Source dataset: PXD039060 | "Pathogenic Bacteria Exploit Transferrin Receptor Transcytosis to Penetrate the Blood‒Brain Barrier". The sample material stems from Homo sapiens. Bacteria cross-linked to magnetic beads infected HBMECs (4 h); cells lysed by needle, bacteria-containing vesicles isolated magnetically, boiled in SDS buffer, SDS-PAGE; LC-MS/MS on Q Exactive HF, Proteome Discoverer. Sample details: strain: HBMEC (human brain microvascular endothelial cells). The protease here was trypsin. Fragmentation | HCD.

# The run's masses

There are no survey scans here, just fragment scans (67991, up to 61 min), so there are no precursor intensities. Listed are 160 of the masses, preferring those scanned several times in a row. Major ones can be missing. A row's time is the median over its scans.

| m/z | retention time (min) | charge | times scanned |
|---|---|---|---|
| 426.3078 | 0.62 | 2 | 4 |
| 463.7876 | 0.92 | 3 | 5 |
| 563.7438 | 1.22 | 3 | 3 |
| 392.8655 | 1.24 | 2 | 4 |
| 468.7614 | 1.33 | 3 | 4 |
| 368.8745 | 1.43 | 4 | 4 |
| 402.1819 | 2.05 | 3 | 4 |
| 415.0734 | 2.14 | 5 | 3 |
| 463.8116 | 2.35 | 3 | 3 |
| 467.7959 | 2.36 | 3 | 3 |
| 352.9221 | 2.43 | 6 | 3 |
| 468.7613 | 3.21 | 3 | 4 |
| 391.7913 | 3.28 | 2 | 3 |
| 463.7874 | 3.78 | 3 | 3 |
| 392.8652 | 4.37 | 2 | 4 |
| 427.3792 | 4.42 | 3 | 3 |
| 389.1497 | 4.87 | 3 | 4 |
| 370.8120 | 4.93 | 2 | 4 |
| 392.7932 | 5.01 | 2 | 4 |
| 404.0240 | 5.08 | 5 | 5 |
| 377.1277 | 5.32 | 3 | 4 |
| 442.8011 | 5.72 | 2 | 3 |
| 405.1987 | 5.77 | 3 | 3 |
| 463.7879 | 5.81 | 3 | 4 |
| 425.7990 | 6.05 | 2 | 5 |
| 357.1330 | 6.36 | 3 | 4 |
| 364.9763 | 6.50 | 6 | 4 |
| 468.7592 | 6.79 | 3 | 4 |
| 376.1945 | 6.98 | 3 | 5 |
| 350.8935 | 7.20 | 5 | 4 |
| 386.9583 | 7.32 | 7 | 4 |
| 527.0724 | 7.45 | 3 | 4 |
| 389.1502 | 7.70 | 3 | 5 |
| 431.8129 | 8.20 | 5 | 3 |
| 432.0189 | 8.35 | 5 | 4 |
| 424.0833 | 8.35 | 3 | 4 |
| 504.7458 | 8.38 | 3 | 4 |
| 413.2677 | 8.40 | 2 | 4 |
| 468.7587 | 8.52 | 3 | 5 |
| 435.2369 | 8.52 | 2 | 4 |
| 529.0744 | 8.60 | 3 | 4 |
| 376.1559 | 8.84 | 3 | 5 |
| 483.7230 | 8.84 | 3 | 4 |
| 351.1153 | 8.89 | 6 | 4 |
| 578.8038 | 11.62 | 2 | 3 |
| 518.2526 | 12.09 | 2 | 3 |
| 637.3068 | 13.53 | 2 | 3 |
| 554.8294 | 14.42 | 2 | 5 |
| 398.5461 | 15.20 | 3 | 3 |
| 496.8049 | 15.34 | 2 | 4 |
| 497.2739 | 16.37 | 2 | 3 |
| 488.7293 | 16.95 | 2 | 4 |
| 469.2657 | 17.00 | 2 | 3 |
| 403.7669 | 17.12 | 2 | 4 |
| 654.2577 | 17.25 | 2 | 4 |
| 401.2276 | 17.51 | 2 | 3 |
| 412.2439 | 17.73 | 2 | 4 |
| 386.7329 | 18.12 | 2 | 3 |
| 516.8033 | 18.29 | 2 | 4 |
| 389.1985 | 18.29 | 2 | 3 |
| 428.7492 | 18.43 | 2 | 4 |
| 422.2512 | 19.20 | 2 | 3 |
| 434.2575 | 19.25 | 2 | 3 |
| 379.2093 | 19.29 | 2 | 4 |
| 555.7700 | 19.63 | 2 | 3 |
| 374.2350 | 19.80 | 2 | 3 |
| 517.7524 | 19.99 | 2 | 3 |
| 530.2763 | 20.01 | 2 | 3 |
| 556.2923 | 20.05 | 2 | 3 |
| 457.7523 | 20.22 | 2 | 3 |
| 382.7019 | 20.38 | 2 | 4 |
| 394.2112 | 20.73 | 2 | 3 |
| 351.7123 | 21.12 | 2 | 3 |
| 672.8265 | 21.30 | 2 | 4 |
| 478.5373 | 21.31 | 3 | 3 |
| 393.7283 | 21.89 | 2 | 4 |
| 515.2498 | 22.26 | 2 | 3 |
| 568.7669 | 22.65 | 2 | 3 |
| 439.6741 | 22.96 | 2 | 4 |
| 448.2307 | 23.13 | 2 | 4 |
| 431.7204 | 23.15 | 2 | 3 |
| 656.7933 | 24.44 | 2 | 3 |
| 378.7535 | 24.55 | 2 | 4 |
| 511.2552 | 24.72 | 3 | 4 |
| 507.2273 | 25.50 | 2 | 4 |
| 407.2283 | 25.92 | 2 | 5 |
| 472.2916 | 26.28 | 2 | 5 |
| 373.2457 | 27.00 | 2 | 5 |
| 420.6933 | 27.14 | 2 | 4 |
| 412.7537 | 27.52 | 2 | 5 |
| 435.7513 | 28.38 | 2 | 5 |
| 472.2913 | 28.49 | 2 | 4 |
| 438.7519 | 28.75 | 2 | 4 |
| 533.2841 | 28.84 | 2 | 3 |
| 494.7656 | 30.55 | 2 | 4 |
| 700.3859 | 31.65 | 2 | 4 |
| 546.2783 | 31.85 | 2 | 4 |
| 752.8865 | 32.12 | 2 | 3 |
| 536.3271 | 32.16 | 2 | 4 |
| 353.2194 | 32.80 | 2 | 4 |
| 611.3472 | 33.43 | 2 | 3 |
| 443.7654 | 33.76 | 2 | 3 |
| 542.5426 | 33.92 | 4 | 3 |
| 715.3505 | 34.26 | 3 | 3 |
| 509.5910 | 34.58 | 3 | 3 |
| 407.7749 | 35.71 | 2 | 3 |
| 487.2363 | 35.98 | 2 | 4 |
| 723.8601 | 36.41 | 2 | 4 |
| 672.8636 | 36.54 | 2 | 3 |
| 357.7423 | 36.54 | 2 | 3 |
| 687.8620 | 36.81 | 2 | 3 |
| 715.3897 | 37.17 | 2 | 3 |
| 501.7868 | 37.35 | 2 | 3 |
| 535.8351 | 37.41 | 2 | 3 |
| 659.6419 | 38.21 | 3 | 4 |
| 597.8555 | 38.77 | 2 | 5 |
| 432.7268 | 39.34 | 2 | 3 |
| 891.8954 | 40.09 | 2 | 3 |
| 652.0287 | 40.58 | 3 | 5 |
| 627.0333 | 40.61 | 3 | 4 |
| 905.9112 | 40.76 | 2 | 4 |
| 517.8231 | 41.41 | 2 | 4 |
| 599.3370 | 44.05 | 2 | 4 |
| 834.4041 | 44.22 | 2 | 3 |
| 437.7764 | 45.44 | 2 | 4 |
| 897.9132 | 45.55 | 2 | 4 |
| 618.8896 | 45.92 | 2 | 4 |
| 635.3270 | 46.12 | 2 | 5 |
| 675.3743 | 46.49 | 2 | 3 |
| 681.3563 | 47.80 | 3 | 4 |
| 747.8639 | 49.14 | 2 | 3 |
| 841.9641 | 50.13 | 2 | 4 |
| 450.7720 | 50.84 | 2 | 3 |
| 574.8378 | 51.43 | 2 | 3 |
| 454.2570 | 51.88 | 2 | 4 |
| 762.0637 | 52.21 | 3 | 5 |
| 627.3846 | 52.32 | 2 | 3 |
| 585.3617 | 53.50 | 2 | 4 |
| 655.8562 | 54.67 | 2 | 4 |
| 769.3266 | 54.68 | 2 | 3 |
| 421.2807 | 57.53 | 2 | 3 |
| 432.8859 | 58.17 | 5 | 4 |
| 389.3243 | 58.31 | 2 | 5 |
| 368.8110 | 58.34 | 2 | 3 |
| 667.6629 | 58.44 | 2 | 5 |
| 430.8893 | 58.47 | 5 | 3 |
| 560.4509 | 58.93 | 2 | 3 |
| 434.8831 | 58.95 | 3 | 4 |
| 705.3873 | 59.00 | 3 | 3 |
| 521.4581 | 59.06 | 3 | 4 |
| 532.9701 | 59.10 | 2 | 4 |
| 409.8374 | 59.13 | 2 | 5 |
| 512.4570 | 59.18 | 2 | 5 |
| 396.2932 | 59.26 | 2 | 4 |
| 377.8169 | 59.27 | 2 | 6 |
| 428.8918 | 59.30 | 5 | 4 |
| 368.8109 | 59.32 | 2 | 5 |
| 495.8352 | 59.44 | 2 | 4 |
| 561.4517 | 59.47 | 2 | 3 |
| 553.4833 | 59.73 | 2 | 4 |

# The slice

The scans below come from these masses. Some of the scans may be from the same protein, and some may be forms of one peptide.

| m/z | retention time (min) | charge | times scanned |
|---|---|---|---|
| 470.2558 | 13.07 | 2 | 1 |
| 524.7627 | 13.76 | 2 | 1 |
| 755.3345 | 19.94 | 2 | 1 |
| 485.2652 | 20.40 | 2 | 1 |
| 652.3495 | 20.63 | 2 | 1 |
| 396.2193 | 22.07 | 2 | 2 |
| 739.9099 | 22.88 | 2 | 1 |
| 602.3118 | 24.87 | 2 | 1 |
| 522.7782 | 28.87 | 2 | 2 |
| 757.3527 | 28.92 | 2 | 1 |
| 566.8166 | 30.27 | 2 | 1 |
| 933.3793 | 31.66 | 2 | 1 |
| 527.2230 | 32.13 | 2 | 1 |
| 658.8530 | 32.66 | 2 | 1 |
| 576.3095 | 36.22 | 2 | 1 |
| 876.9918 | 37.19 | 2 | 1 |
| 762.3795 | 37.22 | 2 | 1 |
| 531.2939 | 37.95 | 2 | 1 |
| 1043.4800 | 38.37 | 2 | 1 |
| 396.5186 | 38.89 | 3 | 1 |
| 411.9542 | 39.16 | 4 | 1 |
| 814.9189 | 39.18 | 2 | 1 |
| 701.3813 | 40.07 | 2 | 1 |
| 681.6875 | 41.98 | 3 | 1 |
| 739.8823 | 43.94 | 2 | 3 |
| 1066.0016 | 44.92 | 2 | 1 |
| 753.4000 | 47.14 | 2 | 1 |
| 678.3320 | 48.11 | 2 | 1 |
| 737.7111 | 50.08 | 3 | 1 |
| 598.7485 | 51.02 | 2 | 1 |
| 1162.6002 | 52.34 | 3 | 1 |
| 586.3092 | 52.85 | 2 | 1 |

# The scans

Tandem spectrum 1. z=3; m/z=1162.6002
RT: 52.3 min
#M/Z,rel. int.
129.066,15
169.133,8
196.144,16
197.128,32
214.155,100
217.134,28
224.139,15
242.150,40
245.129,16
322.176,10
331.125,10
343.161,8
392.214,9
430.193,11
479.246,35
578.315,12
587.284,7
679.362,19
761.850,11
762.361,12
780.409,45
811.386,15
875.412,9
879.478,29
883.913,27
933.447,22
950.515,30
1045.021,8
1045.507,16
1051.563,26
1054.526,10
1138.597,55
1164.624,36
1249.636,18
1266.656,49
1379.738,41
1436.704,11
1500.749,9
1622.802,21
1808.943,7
Labelled peaks:
* 214.16 = a2
* 217.13 = internal PF-CO
* 224.14 = b2-H2O
* 242.15 = b2
* 245.13 = internal PF
* 322.18 = b3-NH3
* 331.13 = internal SEN
* 343.16 = internal ENV
* 392.21 = y4
* 430.19 = internal VSEN
* 479.25 = y5
* 578.32 = y6
* 587.28 = internal PFPSGT
* 679.36 = y7
* 780.41 = y8
* 879.48 = y9
* 950.52 = y10
* 1045.02 = b20-H2O²⁺
* 1045.51 = b20-NH3²⁺
* 1051.56 = y11
* 1054.53 = y21-H2O²⁺
* 1138.60 = y12
* 1249.64 = y13-NH3
* 1266.66 = y13
* 1379.74 = y14
* 1500.75 = y30²⁺
* 1622.80 = y32²⁺
Peptide call: QIPFPSGTPLHANSMVSENVIQSTAVTTVSSGTK, probability 0.90
From: Aminoacyl tRNA synthase complex-interacting multifunctional protein 1 (AIMP1, Q12904)

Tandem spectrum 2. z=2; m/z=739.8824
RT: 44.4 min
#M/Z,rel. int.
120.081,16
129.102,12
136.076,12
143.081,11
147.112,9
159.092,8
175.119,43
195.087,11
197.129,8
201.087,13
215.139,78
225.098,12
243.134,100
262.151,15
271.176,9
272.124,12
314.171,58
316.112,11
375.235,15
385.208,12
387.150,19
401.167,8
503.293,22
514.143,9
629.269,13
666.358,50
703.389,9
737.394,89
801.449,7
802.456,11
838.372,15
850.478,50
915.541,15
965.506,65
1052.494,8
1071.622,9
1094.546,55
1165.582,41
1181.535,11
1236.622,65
Labelled peaks:
* 136.08 = imm. Y
* 143.08 = internal AA
* 175.12 = y1
* 201.09 = internal EA
* 215.14 = a2
* 243.13 = b2
* 262.15 = y2
* 272.12 = internal EAA
* 314.17 = b3
* 316.11 = internal AED
* 375.24 = y3
* 385.21 = b4
* 387.15 = internal AAED
* 401.17 = internal EAAE
* 503.29 = y4
* 666.36 = y5
* 737.39 = y6
* 850.48 = y7
* 965.51 = y8
* 1094.55 = y9
* 1165.58 = y10
* 1236.62 = y11
Peptide call: LEAAEDIAYQLSR, probability 0.99
From: Prohibitin 1 (PHB1, P35232)

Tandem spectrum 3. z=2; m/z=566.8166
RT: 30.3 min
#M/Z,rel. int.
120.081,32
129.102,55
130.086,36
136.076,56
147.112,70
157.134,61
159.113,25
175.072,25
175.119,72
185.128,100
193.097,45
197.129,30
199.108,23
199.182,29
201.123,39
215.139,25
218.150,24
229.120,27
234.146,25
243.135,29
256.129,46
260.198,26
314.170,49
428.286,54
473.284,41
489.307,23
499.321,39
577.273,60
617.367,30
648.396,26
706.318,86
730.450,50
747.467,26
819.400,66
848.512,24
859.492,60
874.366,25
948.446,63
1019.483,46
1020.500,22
Labelled peaks:
* 129.10 = y1-H2O
* 130.09 = y1-NH3
* 147.11 = y1
* 175.07 = b2
* 234.15 = y2
* 256.13 = b3-H2O
* 489.31 = y5
* 617.37 = y6
* 730.45 = y7
* 859.49 = y8
Peptide call: SSVEIQAALSK, probability 0.99
From: DNA replication licensing factor MCM3 (MCM3, P25205)

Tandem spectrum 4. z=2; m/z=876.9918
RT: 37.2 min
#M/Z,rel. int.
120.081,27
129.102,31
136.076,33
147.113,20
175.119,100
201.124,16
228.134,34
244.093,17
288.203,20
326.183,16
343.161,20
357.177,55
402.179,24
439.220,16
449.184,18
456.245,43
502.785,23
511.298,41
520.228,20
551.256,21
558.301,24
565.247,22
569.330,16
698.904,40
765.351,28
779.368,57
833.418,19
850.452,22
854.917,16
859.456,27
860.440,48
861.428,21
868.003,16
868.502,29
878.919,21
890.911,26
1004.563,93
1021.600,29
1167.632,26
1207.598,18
Labelled peaks:
* 136.08 = imm. Y
* 175.12 = y1
* 228.13 = b2
* 244.09 = internal NE
* 343.16 = internal NEV
* 357.18 = b3
* 439.22 = b4-NH3
* 456.25 = b4
* 502.79 = y9-NH3²⁺
* 511.30 = y9²⁺
* 558.30 = y5
* 569.33 = b5
* 698.90 = y12²⁺
* 1004.56 = y9-NH3
* 1021.60 = y9
* 1167.63 = y10-NH3
Peptide call: LNEVLYPPLRPSQAR, probability 0.99
From: 1-phosphatidylinositol 4,5-bisphosphate phosphodiesterase beta-3 (PLCB3, Q01970)

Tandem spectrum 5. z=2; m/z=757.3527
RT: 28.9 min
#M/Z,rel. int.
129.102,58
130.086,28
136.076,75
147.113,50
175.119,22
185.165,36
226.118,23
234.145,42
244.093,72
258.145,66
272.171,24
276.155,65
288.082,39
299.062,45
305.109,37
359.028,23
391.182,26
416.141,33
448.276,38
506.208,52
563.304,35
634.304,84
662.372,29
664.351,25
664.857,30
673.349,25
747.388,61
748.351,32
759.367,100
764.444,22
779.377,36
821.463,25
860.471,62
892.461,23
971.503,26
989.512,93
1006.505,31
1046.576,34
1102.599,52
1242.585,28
Labelled peaks:
* 129.10 = y1-H2O
* 130.09 = y1-NH3
* 136.08 = imm. Y
* 147.11 = y1
* 234.15 = y2
* 244.09 = b2
* 448.28 = y4
* 563.30 = y5
* 664.35 = y6
* 748.35 = prec-H2O²⁺
* 779.38 = y7
* 892.46 = y8
* 1006.51 = y9
Peptide call: QDTYNLDTDTISK, probability 0.90
From: Prolyl 4-hydroxylase subunit alpha-1 (P4HA1, P13674)

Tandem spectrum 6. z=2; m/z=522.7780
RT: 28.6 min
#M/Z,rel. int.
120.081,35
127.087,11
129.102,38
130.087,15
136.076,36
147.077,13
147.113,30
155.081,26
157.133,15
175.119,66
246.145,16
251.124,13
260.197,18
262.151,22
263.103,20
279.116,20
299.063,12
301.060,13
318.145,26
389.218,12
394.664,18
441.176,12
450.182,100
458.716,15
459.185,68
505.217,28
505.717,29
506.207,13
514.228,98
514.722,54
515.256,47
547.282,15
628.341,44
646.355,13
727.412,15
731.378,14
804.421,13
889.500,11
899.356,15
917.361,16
Labelled peaks:
* 127.09 = a2
* 136.08 = imm. Y
* 155.08 = b2
* 175.12 = y1
* 318.15 = b3
* 515.26 = y5
* 628.34 = y6
* 727.41 = y7
Peptide call: GPYVLGPADR, probability 0.99
From: 1-phosphatidylinositol 4,5-bisphosphate phosphodiesterase beta-3 (PLCB3, Q01970)

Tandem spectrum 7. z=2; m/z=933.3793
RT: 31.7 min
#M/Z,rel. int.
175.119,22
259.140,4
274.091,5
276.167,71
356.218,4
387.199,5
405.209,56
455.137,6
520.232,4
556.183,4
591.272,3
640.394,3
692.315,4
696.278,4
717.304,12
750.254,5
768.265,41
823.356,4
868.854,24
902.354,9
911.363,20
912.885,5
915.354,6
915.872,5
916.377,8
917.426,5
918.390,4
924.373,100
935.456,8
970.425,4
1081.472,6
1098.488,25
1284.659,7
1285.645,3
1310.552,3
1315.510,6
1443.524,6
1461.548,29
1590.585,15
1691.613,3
Labelled peaks:
* 175.12 = y1
* 259.14 = y2-NH3
* 276.17 = y2
* 387.20 = y3-H2O
* 405.21 = y3
* 455.14 = b4
* 520.23 = y4
* 556.18 = b5
* 591.27 = y5
* 692.32 = y6
* 750.25 = b7-H2O
* 768.27 = b7
* 823.36 = y7
* 868.85 = y15²⁺
* 924.37 = prec-H2O²⁺
* 970.43 = y8
* 1081.47 = y9-NH3
* 1098.49 = y9
* 1310.55 = y11
* 1443.52 = b13-H2O
* 1461.55 = b13
* 1590.59 = b14
* 1691.61 = b15
Peptide call: ESSETPDQFMTADETR plus a sodium ion in place of a proton (+21.982 Da), site not determined, probability 0.90
From: CD44 antigen (CD44, P16070)

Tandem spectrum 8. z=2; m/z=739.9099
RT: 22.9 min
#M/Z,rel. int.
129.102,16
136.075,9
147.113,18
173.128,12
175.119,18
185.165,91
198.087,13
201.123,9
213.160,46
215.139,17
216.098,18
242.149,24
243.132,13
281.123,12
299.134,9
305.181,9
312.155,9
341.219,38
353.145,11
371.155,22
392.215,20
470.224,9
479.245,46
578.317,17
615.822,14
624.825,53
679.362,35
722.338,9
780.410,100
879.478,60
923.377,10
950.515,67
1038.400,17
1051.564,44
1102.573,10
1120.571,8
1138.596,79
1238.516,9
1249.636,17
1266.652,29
Relative to scan 1, this peptide measures about 2006.97 Da lighter. The peaks in common include scan 1's y6, y7, y8, y9, y10, y11, y12 and y13.
Labelled peaks:
* 129.10 = y1-H2O
* 147.11 = y1
* 173.13 = internal VT-CO
* 185.17 = a2
* 198.09 = internal QS-H2O
* 201.12 = internal VT
* 213.16 = b2
* 216.10 = internal QS
* 242.15 = internal IQ
* 305.18 = y3
* 341.22 = b3
* 392.22 = y4
* 479.25 = y5
* 578.32 = y6
* 624.83 = y13-H2O²⁺
* 679.36 = y7
* 780.41 = y8
* 879.48 = y9
* 950.52 = y10
* 1051.56 = y11
* 1138.60 = y12
* 1249.64 = y13-NH3
* 1266.65 = y13
Peptide call: VIQSTAVTTVSSGTK, probability 0.99
From: Aminoacyl tRNA synthase complex-interacting multifunctional protein 1 (AIMP1, Q12904)

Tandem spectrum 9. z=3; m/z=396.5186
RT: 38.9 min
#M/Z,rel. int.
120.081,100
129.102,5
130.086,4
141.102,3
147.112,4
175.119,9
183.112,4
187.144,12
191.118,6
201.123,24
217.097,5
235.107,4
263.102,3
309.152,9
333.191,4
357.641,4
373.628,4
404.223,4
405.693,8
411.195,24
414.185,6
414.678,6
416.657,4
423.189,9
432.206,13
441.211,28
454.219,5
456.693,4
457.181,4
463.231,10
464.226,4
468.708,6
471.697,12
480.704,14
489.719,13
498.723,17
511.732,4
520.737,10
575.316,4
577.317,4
Labelled peaks: none
Peptide call: unknown

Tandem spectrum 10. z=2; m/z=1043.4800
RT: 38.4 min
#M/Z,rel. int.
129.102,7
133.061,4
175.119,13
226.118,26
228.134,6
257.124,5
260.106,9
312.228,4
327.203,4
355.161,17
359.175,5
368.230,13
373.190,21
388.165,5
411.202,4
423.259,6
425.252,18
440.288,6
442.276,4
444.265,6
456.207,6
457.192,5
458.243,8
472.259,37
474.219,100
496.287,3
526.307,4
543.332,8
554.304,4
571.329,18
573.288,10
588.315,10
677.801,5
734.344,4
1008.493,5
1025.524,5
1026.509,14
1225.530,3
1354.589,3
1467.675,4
Labelled peaks:
* 133.06 = y1
* 226.12 = b2-NH3
* 496.29 = b5
* 677.80 = b14²⁺
* 734.34 = b15²⁺
* 1225.53 = b13
* 1354.59 = b14
* 1467.68 = b15
Peptide call: KNPGVGNGDDEAAELMQQVN, probability 0.85; or anything else, probability 0.15
From: Microtubule-associated protein RP/EB family member 1 (MAPRE1, Q15691)

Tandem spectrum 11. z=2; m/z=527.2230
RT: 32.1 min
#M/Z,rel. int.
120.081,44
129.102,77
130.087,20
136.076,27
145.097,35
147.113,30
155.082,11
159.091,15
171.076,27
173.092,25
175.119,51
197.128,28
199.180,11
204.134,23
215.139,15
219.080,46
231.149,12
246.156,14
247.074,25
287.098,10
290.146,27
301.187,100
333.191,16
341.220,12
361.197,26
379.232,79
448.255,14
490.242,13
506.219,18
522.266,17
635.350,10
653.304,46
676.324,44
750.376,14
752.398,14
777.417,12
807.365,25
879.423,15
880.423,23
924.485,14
Labelled peaks:
* 175.12 = y1
* 219.08 = a2
* 247.07 = b2
* 290.15 = y2
* 506.22 = y4
* 676.32 = y6
* 807.37 = y7
Peptide call: DMMGLTDDR, probability 0.99
From: GTPase-activating protein and VPS9 domain-containing protein 1 (GAPVD1, Q14C86)

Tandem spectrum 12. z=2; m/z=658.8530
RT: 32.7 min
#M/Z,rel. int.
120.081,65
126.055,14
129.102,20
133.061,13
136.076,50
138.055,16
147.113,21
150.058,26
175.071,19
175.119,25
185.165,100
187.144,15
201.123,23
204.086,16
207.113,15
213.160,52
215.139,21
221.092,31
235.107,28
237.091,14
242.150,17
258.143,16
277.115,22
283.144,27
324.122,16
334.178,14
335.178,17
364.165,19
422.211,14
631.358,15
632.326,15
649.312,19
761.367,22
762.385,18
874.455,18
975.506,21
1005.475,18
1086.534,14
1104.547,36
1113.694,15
Labelled peaks:
* 129.10 = y1-H2O
* 147.11 = y1
* 185.17 = a2
* 213.16 = b2
* 632.33 = y5
* 761.37 = y6
* 874.46 = y7
* 975.51 = y8
* 1086.53 = y9-H2O
* 1104.55 = y9
Peptide call: LVETLEDQELK, probability 0.99
From: Chromosome-associated kinesin KIF4A (KIF4A, O95239) (or a close relative)

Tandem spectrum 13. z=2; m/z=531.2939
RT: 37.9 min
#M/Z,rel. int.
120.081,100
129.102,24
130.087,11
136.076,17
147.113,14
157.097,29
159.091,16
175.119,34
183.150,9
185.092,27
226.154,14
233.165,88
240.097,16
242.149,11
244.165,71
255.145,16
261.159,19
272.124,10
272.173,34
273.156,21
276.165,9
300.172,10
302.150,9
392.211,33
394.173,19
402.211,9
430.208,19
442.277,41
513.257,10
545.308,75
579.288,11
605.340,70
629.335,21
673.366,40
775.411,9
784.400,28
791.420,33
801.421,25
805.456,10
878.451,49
Labelled peaks:
* 120.08 = imm. F
* 129.10 = y1-H2O
* 130.09 = y1-NH3
* 147.11 = y1
* 226.15 = y2-H2O
* 233.17 = a2
* 242.15 = internal LQ
* 244.17 = y2
* 261.16 = b2
* 273.16 = y5²⁺
* 302.15 = internal PGF
* 545.31 = y5
* 673.37 = y7
* 784.40 = y8-NH3
* 801.42 = y8
Peptide call: FLQGAPGFPK, probability 0.99
From: Cytochrome c oxidase assembly factor 7 (COA7, Q96BR5)

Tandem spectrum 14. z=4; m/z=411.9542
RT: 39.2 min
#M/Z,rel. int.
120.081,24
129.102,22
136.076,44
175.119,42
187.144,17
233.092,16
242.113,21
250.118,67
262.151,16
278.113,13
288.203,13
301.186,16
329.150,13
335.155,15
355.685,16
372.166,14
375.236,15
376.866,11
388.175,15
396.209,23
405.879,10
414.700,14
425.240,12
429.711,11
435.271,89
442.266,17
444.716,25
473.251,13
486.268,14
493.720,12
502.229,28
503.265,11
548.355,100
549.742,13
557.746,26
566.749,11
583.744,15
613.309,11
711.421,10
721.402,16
Labelled peaks: none
Peptide call: no reliable match

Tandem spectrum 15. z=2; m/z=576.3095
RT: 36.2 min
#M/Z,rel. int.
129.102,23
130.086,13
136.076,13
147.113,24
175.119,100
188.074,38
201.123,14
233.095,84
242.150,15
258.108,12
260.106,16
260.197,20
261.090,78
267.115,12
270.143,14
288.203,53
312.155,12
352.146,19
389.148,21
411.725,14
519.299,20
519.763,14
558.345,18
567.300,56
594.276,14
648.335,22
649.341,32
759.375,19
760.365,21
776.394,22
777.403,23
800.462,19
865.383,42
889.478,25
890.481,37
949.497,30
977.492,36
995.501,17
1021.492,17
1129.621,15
Labelled peaks:
* 175.12 = y1
* 201.12 = b2
* 352.15 = b3
* 519.76 = y9²⁺
* 567.30 = prec-H2O²⁺
* 594.28 = b5
* 800.46 = y7
* 949.50 = a9
* 977.49 = b9
* 1021.49 = y9-NH3
Peptide call: LSELEAALQR with a sodium ion in place of a proton (+21.982 Da) (unlocalised), probability 0.90
From: Keratin, type II cytoskeletal 8 (KRT8, P05787) (or a close relative)

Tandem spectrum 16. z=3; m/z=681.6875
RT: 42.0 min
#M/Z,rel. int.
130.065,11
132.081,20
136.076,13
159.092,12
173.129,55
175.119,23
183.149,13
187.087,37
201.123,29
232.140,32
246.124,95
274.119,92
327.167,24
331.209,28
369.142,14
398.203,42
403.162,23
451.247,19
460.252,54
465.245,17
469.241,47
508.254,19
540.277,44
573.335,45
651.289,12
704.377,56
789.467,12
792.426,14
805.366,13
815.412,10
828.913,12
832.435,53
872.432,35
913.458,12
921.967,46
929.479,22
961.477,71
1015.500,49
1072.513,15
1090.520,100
Labelled peaks: none
Peptide call: unknown

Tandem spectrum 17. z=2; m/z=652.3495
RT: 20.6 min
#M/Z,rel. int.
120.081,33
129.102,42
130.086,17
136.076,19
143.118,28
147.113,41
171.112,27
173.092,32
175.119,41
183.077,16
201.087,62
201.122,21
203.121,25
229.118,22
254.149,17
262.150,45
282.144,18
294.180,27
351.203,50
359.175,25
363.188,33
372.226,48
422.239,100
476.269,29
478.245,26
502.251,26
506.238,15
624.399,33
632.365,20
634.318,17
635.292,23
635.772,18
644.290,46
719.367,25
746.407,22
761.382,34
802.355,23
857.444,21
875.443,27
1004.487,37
Labelled peaks:
* 175.12 = y1
* 201.12 = b2
* 262.15 = y2
* 632.37 = y5
* 746.41 = y6
* 857.44 = y7-H2O
* 875.44 = y7
* 1004.49 = y8
Peptide call: SLVEENEKLSR, probability 0.99
From: Chromosome-associated kinesin KIF4A (KIF4A, O95239) (or a close relative)

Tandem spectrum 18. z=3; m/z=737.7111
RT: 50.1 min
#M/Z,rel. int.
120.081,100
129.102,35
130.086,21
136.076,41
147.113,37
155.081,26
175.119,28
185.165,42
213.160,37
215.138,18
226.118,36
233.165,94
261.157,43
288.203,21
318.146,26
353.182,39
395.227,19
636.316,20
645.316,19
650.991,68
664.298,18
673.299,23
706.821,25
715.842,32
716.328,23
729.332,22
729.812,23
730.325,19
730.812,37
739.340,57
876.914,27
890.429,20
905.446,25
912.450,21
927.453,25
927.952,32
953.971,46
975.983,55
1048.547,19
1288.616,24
Labelled peaks: none
Peptide call: unknown

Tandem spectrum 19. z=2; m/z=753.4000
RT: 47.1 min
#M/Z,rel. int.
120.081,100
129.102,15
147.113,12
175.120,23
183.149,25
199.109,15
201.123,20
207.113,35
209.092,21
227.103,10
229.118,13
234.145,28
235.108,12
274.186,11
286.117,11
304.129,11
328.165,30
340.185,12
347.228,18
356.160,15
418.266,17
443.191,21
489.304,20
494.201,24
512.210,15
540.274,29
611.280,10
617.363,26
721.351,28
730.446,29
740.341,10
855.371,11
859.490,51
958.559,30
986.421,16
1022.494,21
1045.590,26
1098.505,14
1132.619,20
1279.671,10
Relative to scan 3, the neutral mass is about 373.17 Da heavier. Recurring here: that scan's y1, y2, y5, y6, y7 and y8.
Labelled peaks:
* 120.08 = imm. F
* 129.10 = y1-H2O
* 147.11 = y1
* 199.11 = a2
* 201.12 = internal LS
* 207.11 = internal FS-CO
* 209.09 = b2-H2O
* 227.10 = b2
* 229.12 = internal VE
* 234.15 = y2
* 235.11 = internal FS
* 347.23 = y3
* 356.16 = b3-H2O
* 418.27 = y4
* 443.19 = b4-H2O
* 489.30 = y5
* 617.36 = y6
* 730.45 = y7
* 859.49 = y8
* 958.56 = y9
* 1045.59 = y10
* 1132.62 = y11
Peptide call: EPFSSVEIQAALSK, probability 0.99
From: DNA replication licensing factor MCM3 (MCM3, P25205)

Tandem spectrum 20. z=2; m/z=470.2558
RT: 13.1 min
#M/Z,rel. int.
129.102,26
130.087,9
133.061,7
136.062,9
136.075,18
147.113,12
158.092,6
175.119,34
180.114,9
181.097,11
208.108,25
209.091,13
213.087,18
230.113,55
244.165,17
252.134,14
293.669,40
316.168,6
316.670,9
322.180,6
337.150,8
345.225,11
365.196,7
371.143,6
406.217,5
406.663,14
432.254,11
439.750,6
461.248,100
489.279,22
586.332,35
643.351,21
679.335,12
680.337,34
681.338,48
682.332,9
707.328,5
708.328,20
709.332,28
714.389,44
Labelled peaks:
* 158.09 = y1-NH3
* 175.12 = y1
* 208.11 = b2-H2O
* 209.09 = b2-NH3
* 293.67 = y6²⁺
* 322.18 = y7²⁺
* 337.15 = b4-NH3
* 345.23 = y3
* 432.25 = y4
* 461.25 = prec-H2O²⁺
* 489.28 = y5
* 586.33 = y6
* 643.35 = y7
* 714.39 = y8
Peptide call: QPAGPGSGIR, probability 0.99
From: Inactive C-alpha-formylglycine-generating enzyme 2 (SUMF2, Q8NBJ7)

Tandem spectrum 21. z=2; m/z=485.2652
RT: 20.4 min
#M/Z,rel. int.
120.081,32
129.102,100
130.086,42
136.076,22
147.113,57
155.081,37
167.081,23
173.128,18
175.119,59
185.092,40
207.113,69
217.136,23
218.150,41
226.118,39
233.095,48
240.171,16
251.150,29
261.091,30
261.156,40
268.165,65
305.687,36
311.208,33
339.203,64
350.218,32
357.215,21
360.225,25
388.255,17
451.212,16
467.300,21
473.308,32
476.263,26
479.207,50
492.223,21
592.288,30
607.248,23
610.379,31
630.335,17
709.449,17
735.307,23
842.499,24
Labelled peaks:
* 129.10 = y1-H2O
* 130.09 = y1-NH3
* 147.11 = y1
* 233.10 = a2
* 261.09 = b2
* 261.16 = y2
* 305.69 = y5²⁺
* 350.22 = internal VHL
* 360.23 = y3
* 473.31 = y4
* 479.21 = b4-H2O
* 592.29 = b5-H2O
Peptide call: EMVHLVNK, probability 0.99
From: CD44 antigen (CD44, P16070)

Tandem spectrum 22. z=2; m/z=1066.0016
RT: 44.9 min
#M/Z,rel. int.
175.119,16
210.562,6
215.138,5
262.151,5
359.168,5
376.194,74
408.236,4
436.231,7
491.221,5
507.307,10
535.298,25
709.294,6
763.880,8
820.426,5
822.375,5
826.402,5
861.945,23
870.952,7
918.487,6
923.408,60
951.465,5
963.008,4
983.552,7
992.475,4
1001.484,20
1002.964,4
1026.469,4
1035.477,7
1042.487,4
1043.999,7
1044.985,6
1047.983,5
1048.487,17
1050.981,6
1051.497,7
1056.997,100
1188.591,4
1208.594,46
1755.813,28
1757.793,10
Labelled peaks:
* 175.12 = y1
* 215.14 = a2
* 262.15 = y2
* 359.17 = y3-NH3
* 376.19 = y3
* 491.22 = y4
* 709.29 = y6
* 822.38 = y7
* 923.41 = b8
* 992.48 = y18-H2O²⁺
* 1001.48 = y18²⁺
* 1057.00 = prec-H2O²⁺
* 1208.59 = y11
* 1755.81 = b16
Peptide call: ELQSQISDTSVVLSMDNSR with a sodium ion in place of a proton (+21.982 Da); the site is not settled, probability 0.40; or anything else, probability 0.60
From: Keratin, type II cytoskeletal 8 (KRT8, P05787) (or a close relative), if the peptide is right

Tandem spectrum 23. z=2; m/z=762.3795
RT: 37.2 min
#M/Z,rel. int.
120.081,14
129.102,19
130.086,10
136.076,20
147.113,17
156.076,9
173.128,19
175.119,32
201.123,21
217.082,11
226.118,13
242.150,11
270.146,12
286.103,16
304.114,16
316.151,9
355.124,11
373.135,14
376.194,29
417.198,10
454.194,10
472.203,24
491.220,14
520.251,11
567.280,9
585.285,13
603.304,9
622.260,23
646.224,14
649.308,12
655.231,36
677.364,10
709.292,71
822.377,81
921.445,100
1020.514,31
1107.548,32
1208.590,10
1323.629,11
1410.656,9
Labelled peaks:
* 173.13 = a2
* 175.12 = y1
* 201.12 = b2
* 217.08 = internal DT
* 286.10 = internal SDT-H2O
* 304.11 = internal SDT
* 316.15 = b3
* 376.19 = y3
* 417.20 = b4
* 491.22 = y4
* 585.29 = b6-H2O
* 603.30 = b6
* 622.26 = y5
* 709.29 = y6
* 822.38 = y7
* 921.45 = y8
* 1020.51 = y9
* 1107.55 = y10
* 1208.59 = y11
* 1323.63 = y12
* 1410.66 = y13
Peptide call: ISDTSVVLSMDNSR, probability 0.90
From: Keratin, type II cytoskeletal 8 (KRT8, P05787) (or a close relative)

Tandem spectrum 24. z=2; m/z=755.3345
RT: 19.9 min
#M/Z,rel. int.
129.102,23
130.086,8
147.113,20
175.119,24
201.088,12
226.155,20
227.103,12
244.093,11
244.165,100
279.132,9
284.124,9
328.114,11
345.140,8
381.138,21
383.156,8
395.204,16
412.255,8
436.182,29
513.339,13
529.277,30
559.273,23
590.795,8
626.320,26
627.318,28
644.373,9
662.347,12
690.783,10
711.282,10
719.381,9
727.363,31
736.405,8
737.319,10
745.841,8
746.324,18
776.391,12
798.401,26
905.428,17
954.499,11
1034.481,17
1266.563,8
Labelled peaks:
* 175.12 = y1
* 244.09 = b2
* 328.11 = b3-NH3
* 345.14 = b3
* 662.35 = y6
* 746.32 = prec-H2O²⁺
* 776.39 = y7
* 905.43 = y8
* 1034.48 = y9
* 1266.56 = y11
Peptide call: QDTMEENSESALR, probability 0.99
From: Tyrosine-protein phosphatase non-receptor type 2 (PTPN2, P17706)

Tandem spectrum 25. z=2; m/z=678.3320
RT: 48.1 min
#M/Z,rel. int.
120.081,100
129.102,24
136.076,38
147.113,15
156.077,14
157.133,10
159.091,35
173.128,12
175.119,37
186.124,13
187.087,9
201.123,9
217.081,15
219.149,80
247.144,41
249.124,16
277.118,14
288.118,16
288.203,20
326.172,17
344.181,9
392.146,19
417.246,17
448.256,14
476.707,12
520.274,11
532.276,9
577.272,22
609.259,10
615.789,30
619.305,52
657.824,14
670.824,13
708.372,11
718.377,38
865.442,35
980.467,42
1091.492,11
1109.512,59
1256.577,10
Labelled peaks:
* 120.08 = imm. F
* 175.12 = y1
* 219.15 = a2
* 247.14 = b2
* 249.12 = internal FE-CO
* 277.12 = internal FE
* 288.20 = y2
* 392.15 = internal FED
* 417.25 = y3
* 532.28 = y4
* 619.31 = y5
* 718.38 = y6
* 865.44 = y7
* 980.47 = y8
* 1091.49 = y9-H2O
* 1109.51 = y9
* 1256.58 = y10
Peptide call: VFEDFVSDELR, probability 0.99
From: Inactive C-alpha-formylglycine-generating enzyme 2 (SUMF2, Q8NBJ7)

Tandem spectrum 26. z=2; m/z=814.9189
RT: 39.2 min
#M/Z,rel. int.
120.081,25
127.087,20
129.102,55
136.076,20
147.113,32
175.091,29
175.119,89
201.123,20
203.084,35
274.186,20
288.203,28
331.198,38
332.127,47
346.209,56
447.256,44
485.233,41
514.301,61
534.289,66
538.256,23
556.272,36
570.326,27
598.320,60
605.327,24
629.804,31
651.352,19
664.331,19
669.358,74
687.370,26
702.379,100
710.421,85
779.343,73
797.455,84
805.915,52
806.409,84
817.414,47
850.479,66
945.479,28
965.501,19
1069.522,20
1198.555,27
Labelled peaks:
* 136.08 = imm. Y
* 175.12 = y1
* 629.80 = y11²⁺
* 664.33 = b6
* 779.34 = b7
* 805.92 = prec-H2O²⁺
* 806.41 = prec-NH3²⁺
* 850.48 = y7
* 965.50 = y8
Peptide call: KLEAAEDIAYQLSR and a sodium ion in place of a proton (+21.982 Da), position not fixed by the fragments, probability 0.40; or anything else, probability 0.60
From: Prohibitin 1 (PHB1, P35232), if the peptide is right

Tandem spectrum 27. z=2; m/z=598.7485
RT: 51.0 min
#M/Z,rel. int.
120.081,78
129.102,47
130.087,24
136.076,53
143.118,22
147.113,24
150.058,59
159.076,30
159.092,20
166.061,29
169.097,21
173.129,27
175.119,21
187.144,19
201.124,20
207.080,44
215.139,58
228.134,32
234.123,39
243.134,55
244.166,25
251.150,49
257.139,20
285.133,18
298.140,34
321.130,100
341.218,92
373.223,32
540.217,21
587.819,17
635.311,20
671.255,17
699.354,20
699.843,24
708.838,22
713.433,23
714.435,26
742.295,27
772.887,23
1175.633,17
Labelled peaks:
* 120.08 = imm. F
* 150.06 = y1
* 159.09 = imm. W
* 207.08 = y2
* 540.22 = b4
* 671.26 = b5
* 742.30 = b6
Peptide call: TDWHMAFTGM, probability 0.99
From: Protein PRRC1 (PRRC1, Q96M27)

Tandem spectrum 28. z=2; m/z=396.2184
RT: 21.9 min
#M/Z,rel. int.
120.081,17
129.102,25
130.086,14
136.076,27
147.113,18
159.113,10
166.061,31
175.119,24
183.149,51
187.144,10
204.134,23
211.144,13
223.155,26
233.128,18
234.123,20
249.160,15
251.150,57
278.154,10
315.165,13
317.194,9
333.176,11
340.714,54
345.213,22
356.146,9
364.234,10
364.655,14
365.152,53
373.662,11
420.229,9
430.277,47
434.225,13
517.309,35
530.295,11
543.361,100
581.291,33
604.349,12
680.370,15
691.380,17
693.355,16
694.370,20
Labelled peaks:
* 120.08 = imm. F
* 129.10 = y1-H2O
* 130.09 = y1-NH3
* 147.11 = y1
* 183.15 = a2
* 204.13 = y2
* 211.14 = b2
* 315.17 = y3-H2O
* 333.18 = y3
* 434.23 = y4
* 581.29 = y5
* 694.37 = y6
Peptide call: PIFTEGK, probability 0.99
From: Pyruvate dehydrogenase phosphatase regulatory subunit, mitochondrial (PDPR, Q8NCN5)

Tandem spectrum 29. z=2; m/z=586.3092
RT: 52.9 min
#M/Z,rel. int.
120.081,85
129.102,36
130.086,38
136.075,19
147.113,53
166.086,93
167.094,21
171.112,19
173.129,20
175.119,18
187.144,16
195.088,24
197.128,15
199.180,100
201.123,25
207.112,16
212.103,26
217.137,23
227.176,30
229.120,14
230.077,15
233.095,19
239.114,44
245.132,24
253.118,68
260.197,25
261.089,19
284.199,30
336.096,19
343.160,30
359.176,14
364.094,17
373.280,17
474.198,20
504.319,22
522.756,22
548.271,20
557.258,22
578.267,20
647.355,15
Labelled peaks: none
Peptide call: none found

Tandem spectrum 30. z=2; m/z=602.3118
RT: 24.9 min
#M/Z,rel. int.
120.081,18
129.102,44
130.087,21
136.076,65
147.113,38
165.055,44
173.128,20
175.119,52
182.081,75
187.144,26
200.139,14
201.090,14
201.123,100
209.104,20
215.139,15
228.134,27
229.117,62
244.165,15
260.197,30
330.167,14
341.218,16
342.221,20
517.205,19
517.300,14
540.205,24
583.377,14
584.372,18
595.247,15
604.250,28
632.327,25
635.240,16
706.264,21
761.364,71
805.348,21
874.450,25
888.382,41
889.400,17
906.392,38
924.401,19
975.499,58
Compared with scan 12, the neutral mass is about 113.08 Da lighter. The peaks in common include that scan's y1, y5, y6, y7 and y8.
Labelled peaks:
* 129.10 = y1-H2O
* 130.09 = y1-NH3
* 147.11 = y1
* 201.12 = a2
* 229.12 = b2
* 260.20 = y2
* 330.17 = b3
* 517.30 = y4
* 632.33 = y5
* 761.36 = y6
* 874.45 = y7
* 975.50 = y8
Peptide call: VETLEDQELK, probability 0.99
From: Chromosome-associated kinesin KIF4A (KIF4A, O95239) (or a close relative)

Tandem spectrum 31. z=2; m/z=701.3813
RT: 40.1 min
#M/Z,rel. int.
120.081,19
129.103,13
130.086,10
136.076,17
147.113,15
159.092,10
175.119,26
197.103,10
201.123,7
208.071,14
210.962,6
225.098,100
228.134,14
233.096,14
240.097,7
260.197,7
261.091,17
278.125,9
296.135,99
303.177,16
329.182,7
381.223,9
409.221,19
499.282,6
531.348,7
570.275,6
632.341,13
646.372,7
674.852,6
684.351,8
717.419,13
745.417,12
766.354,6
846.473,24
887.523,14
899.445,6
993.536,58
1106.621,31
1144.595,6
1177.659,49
Labelled peaks:
* 120.08 = imm. F
* 175.12 = y1
* 197.10 = a2
* 201.12 = internal IS
* 225.10 = b2
* 278.13 = b3-H2O
* 296.14 = b3
* 303.18 = y2
* 381.22 = a4
* 409.22 = b4
* 632.34 = y5
* 745.42 = y6
* 846.47 = y7
* 993.54 = y8
* 1106.62 = y9
* 1177.66 = y10
Peptide call: SHAIFTISLEQR, probability 0.50; or SHAIFTISIEQR, probability 0.50
From: Chromosome-associated kinesin KIF4A (KIF4A, O95239) (or a close relative)

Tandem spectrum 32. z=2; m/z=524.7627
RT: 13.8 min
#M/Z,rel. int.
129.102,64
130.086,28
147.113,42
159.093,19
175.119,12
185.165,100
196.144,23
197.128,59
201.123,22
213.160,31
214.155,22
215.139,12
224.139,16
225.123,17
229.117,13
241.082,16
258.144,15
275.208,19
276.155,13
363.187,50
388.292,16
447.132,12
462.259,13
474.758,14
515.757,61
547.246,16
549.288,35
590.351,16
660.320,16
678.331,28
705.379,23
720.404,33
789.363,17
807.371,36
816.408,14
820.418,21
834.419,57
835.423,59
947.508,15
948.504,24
Labelled peaks:
* 129.10 = y1-H2O
* 130.09 = y1-NH3
* 147.11 = y1
* 214.16 = a2
* 224.14 = b2-H2O
* 225.12 = b2-NH3
* 258.14 = y2-H2O
* 276.16 = y2
* 363.19 = y3
* 462.26 = y4
* 515.76 = prec-H2O²⁺
* 549.29 = y5
* 660.32 = y6-H2O
* 678.33 = y6
* 789.36 = y7-H2O
* 807.37 = y7
Peptide call: QLEESVSEK, probability 0.99
From: Chromosome-associated kinesin KIF4A (KIF4A, O95239)

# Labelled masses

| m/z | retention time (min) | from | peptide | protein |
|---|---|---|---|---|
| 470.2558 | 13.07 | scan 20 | QPAGPGSGIR | SUMF2 |
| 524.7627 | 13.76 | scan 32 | QLEESVSEK | KIF4A |
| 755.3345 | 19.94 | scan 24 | QDTMEENSESALR | PTPN2 |
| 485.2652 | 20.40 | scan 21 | EMVHLVNK | CD44 |
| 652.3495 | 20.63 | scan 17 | SLVEENEKLSR | KIF4A (or a close relative) |
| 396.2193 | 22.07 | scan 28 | PIFTEGK | PDPR |
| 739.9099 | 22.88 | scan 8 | VIQSTAVTTVSSGTK | AIMP1 |
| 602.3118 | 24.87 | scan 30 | VETLEDQELK | KIF4A (or a close relative) |
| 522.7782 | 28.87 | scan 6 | GPYVLGPADR | PLCB3 |
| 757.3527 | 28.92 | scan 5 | QDTYNLDTDTISK | P4HA1 |
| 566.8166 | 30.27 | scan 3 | SSVEIQAALSK | MCM3 |
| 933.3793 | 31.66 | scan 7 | ESSETPDQFMTADETR and a sodium ion in place of a proton (+21.982 Da), position not fixed by the fragments | CD44 |
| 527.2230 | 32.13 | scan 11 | DMMGLTDDR | GAPVD1 |
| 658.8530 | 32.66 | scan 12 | LVETLEDQELK | KIF4A (or a close relative) |
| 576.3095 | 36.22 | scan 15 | LSELEAALQR plus a sodium ion in place of a proton (+21.982 Da), site not determined | KRT8 (or a close relative) |
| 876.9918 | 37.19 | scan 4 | LNEVLYPPLRPSQAR | PLCB3 |
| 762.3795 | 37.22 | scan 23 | ISDTSVVLSMDNSR | KRT8 (or a close relative) |
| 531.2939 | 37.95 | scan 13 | FLQGAPGFPK | COA7 |
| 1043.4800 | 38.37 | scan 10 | KNPGVGNGDDEAAELMQQVN | MAPRE1 |
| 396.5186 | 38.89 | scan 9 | no label | - |
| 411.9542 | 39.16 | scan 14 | no label | - |
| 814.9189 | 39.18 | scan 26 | KLEAAEDIAYQLSR, carrying a sodium ion in place of a proton (+21.982 Da) at an undetermined site (only a guess) | PHB1, if the peptide is right |
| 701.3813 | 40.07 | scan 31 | SHAIFTISLEQR (I or L uncertain) | KIF4A (or a close relative) |
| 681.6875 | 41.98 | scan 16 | no label | - |
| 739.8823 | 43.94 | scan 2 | LEAAEDIAYQLSR | PHB1 |
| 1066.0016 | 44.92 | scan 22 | ELQSQISDTSVVLSMDNSR with a sodium ion in place of a proton (+21.982 Da) (unlocalised) (only a guess) | KRT8 (or a close relative), if the peptide is right |
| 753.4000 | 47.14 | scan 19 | EPFSSVEIQAALSK | MCM3 |
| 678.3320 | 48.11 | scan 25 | VFEDFVSDELR | SUMF2 |
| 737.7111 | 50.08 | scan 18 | no label | - |
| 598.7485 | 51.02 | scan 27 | TDWHMAFTGM | PRRC1 |
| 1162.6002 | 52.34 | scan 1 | QIPFPSGTPLHANSMVSENVIQSTAVTTVSSGTK | AIMP1 |
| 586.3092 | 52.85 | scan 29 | no label | - |

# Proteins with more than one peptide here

- Scans 1 and 8: 2 peptides of Aminoacyl tRNA synthase complex-interacting multifunctional protein 1 (AIMP1, Q12904). These scans cover residues 77-110 of its 312 residues.
- Scans 3 and 19: 2 peptides of DNA replication licensing factor MCM3 (MCM3, P25205). These scans cover residues 778-791 of its 808 residues.
- Scans 4 and 6: 2 peptides of 1-phosphatidylinositol 4,5-bisphosphate phosphodiesterase beta-3 (PLCB3, Q01970). These scans cover residues 259-273 and 546-555 of its 1234 residues.
- Scans 7 and 21: 2 peptides of CD44 antigen (CD44, P16070). These scans cover residues 708-731 of its 742 residues.
- Scans 12, 17, 30, 31 and 32: 5 peptides of Chromosome-associated kinesin KIF4A (KIF4A, O95239). These scans cover residues 212-223, 394-404, 450-460 and 947-955 of its 1232 residues. 4 of the peptides could also come from a close relative.
- Scans 15 and 23: 2 peptides of Keratin, type II cytoskeletal 8 (KRT8, P05787). These scans cover residues 239-252 and 353-362 of its 483 residues. 1 of the peptides could also come from a close relative. Scan 22 may belong here too.
- Scans 20 and 25: 2 peptides of Inactive C-alpha-formylglycine-generating enzyme 2 (SUMF2, Q8NBJ7). These scans cover residues 95-105 and 128-137 of its 301 residues.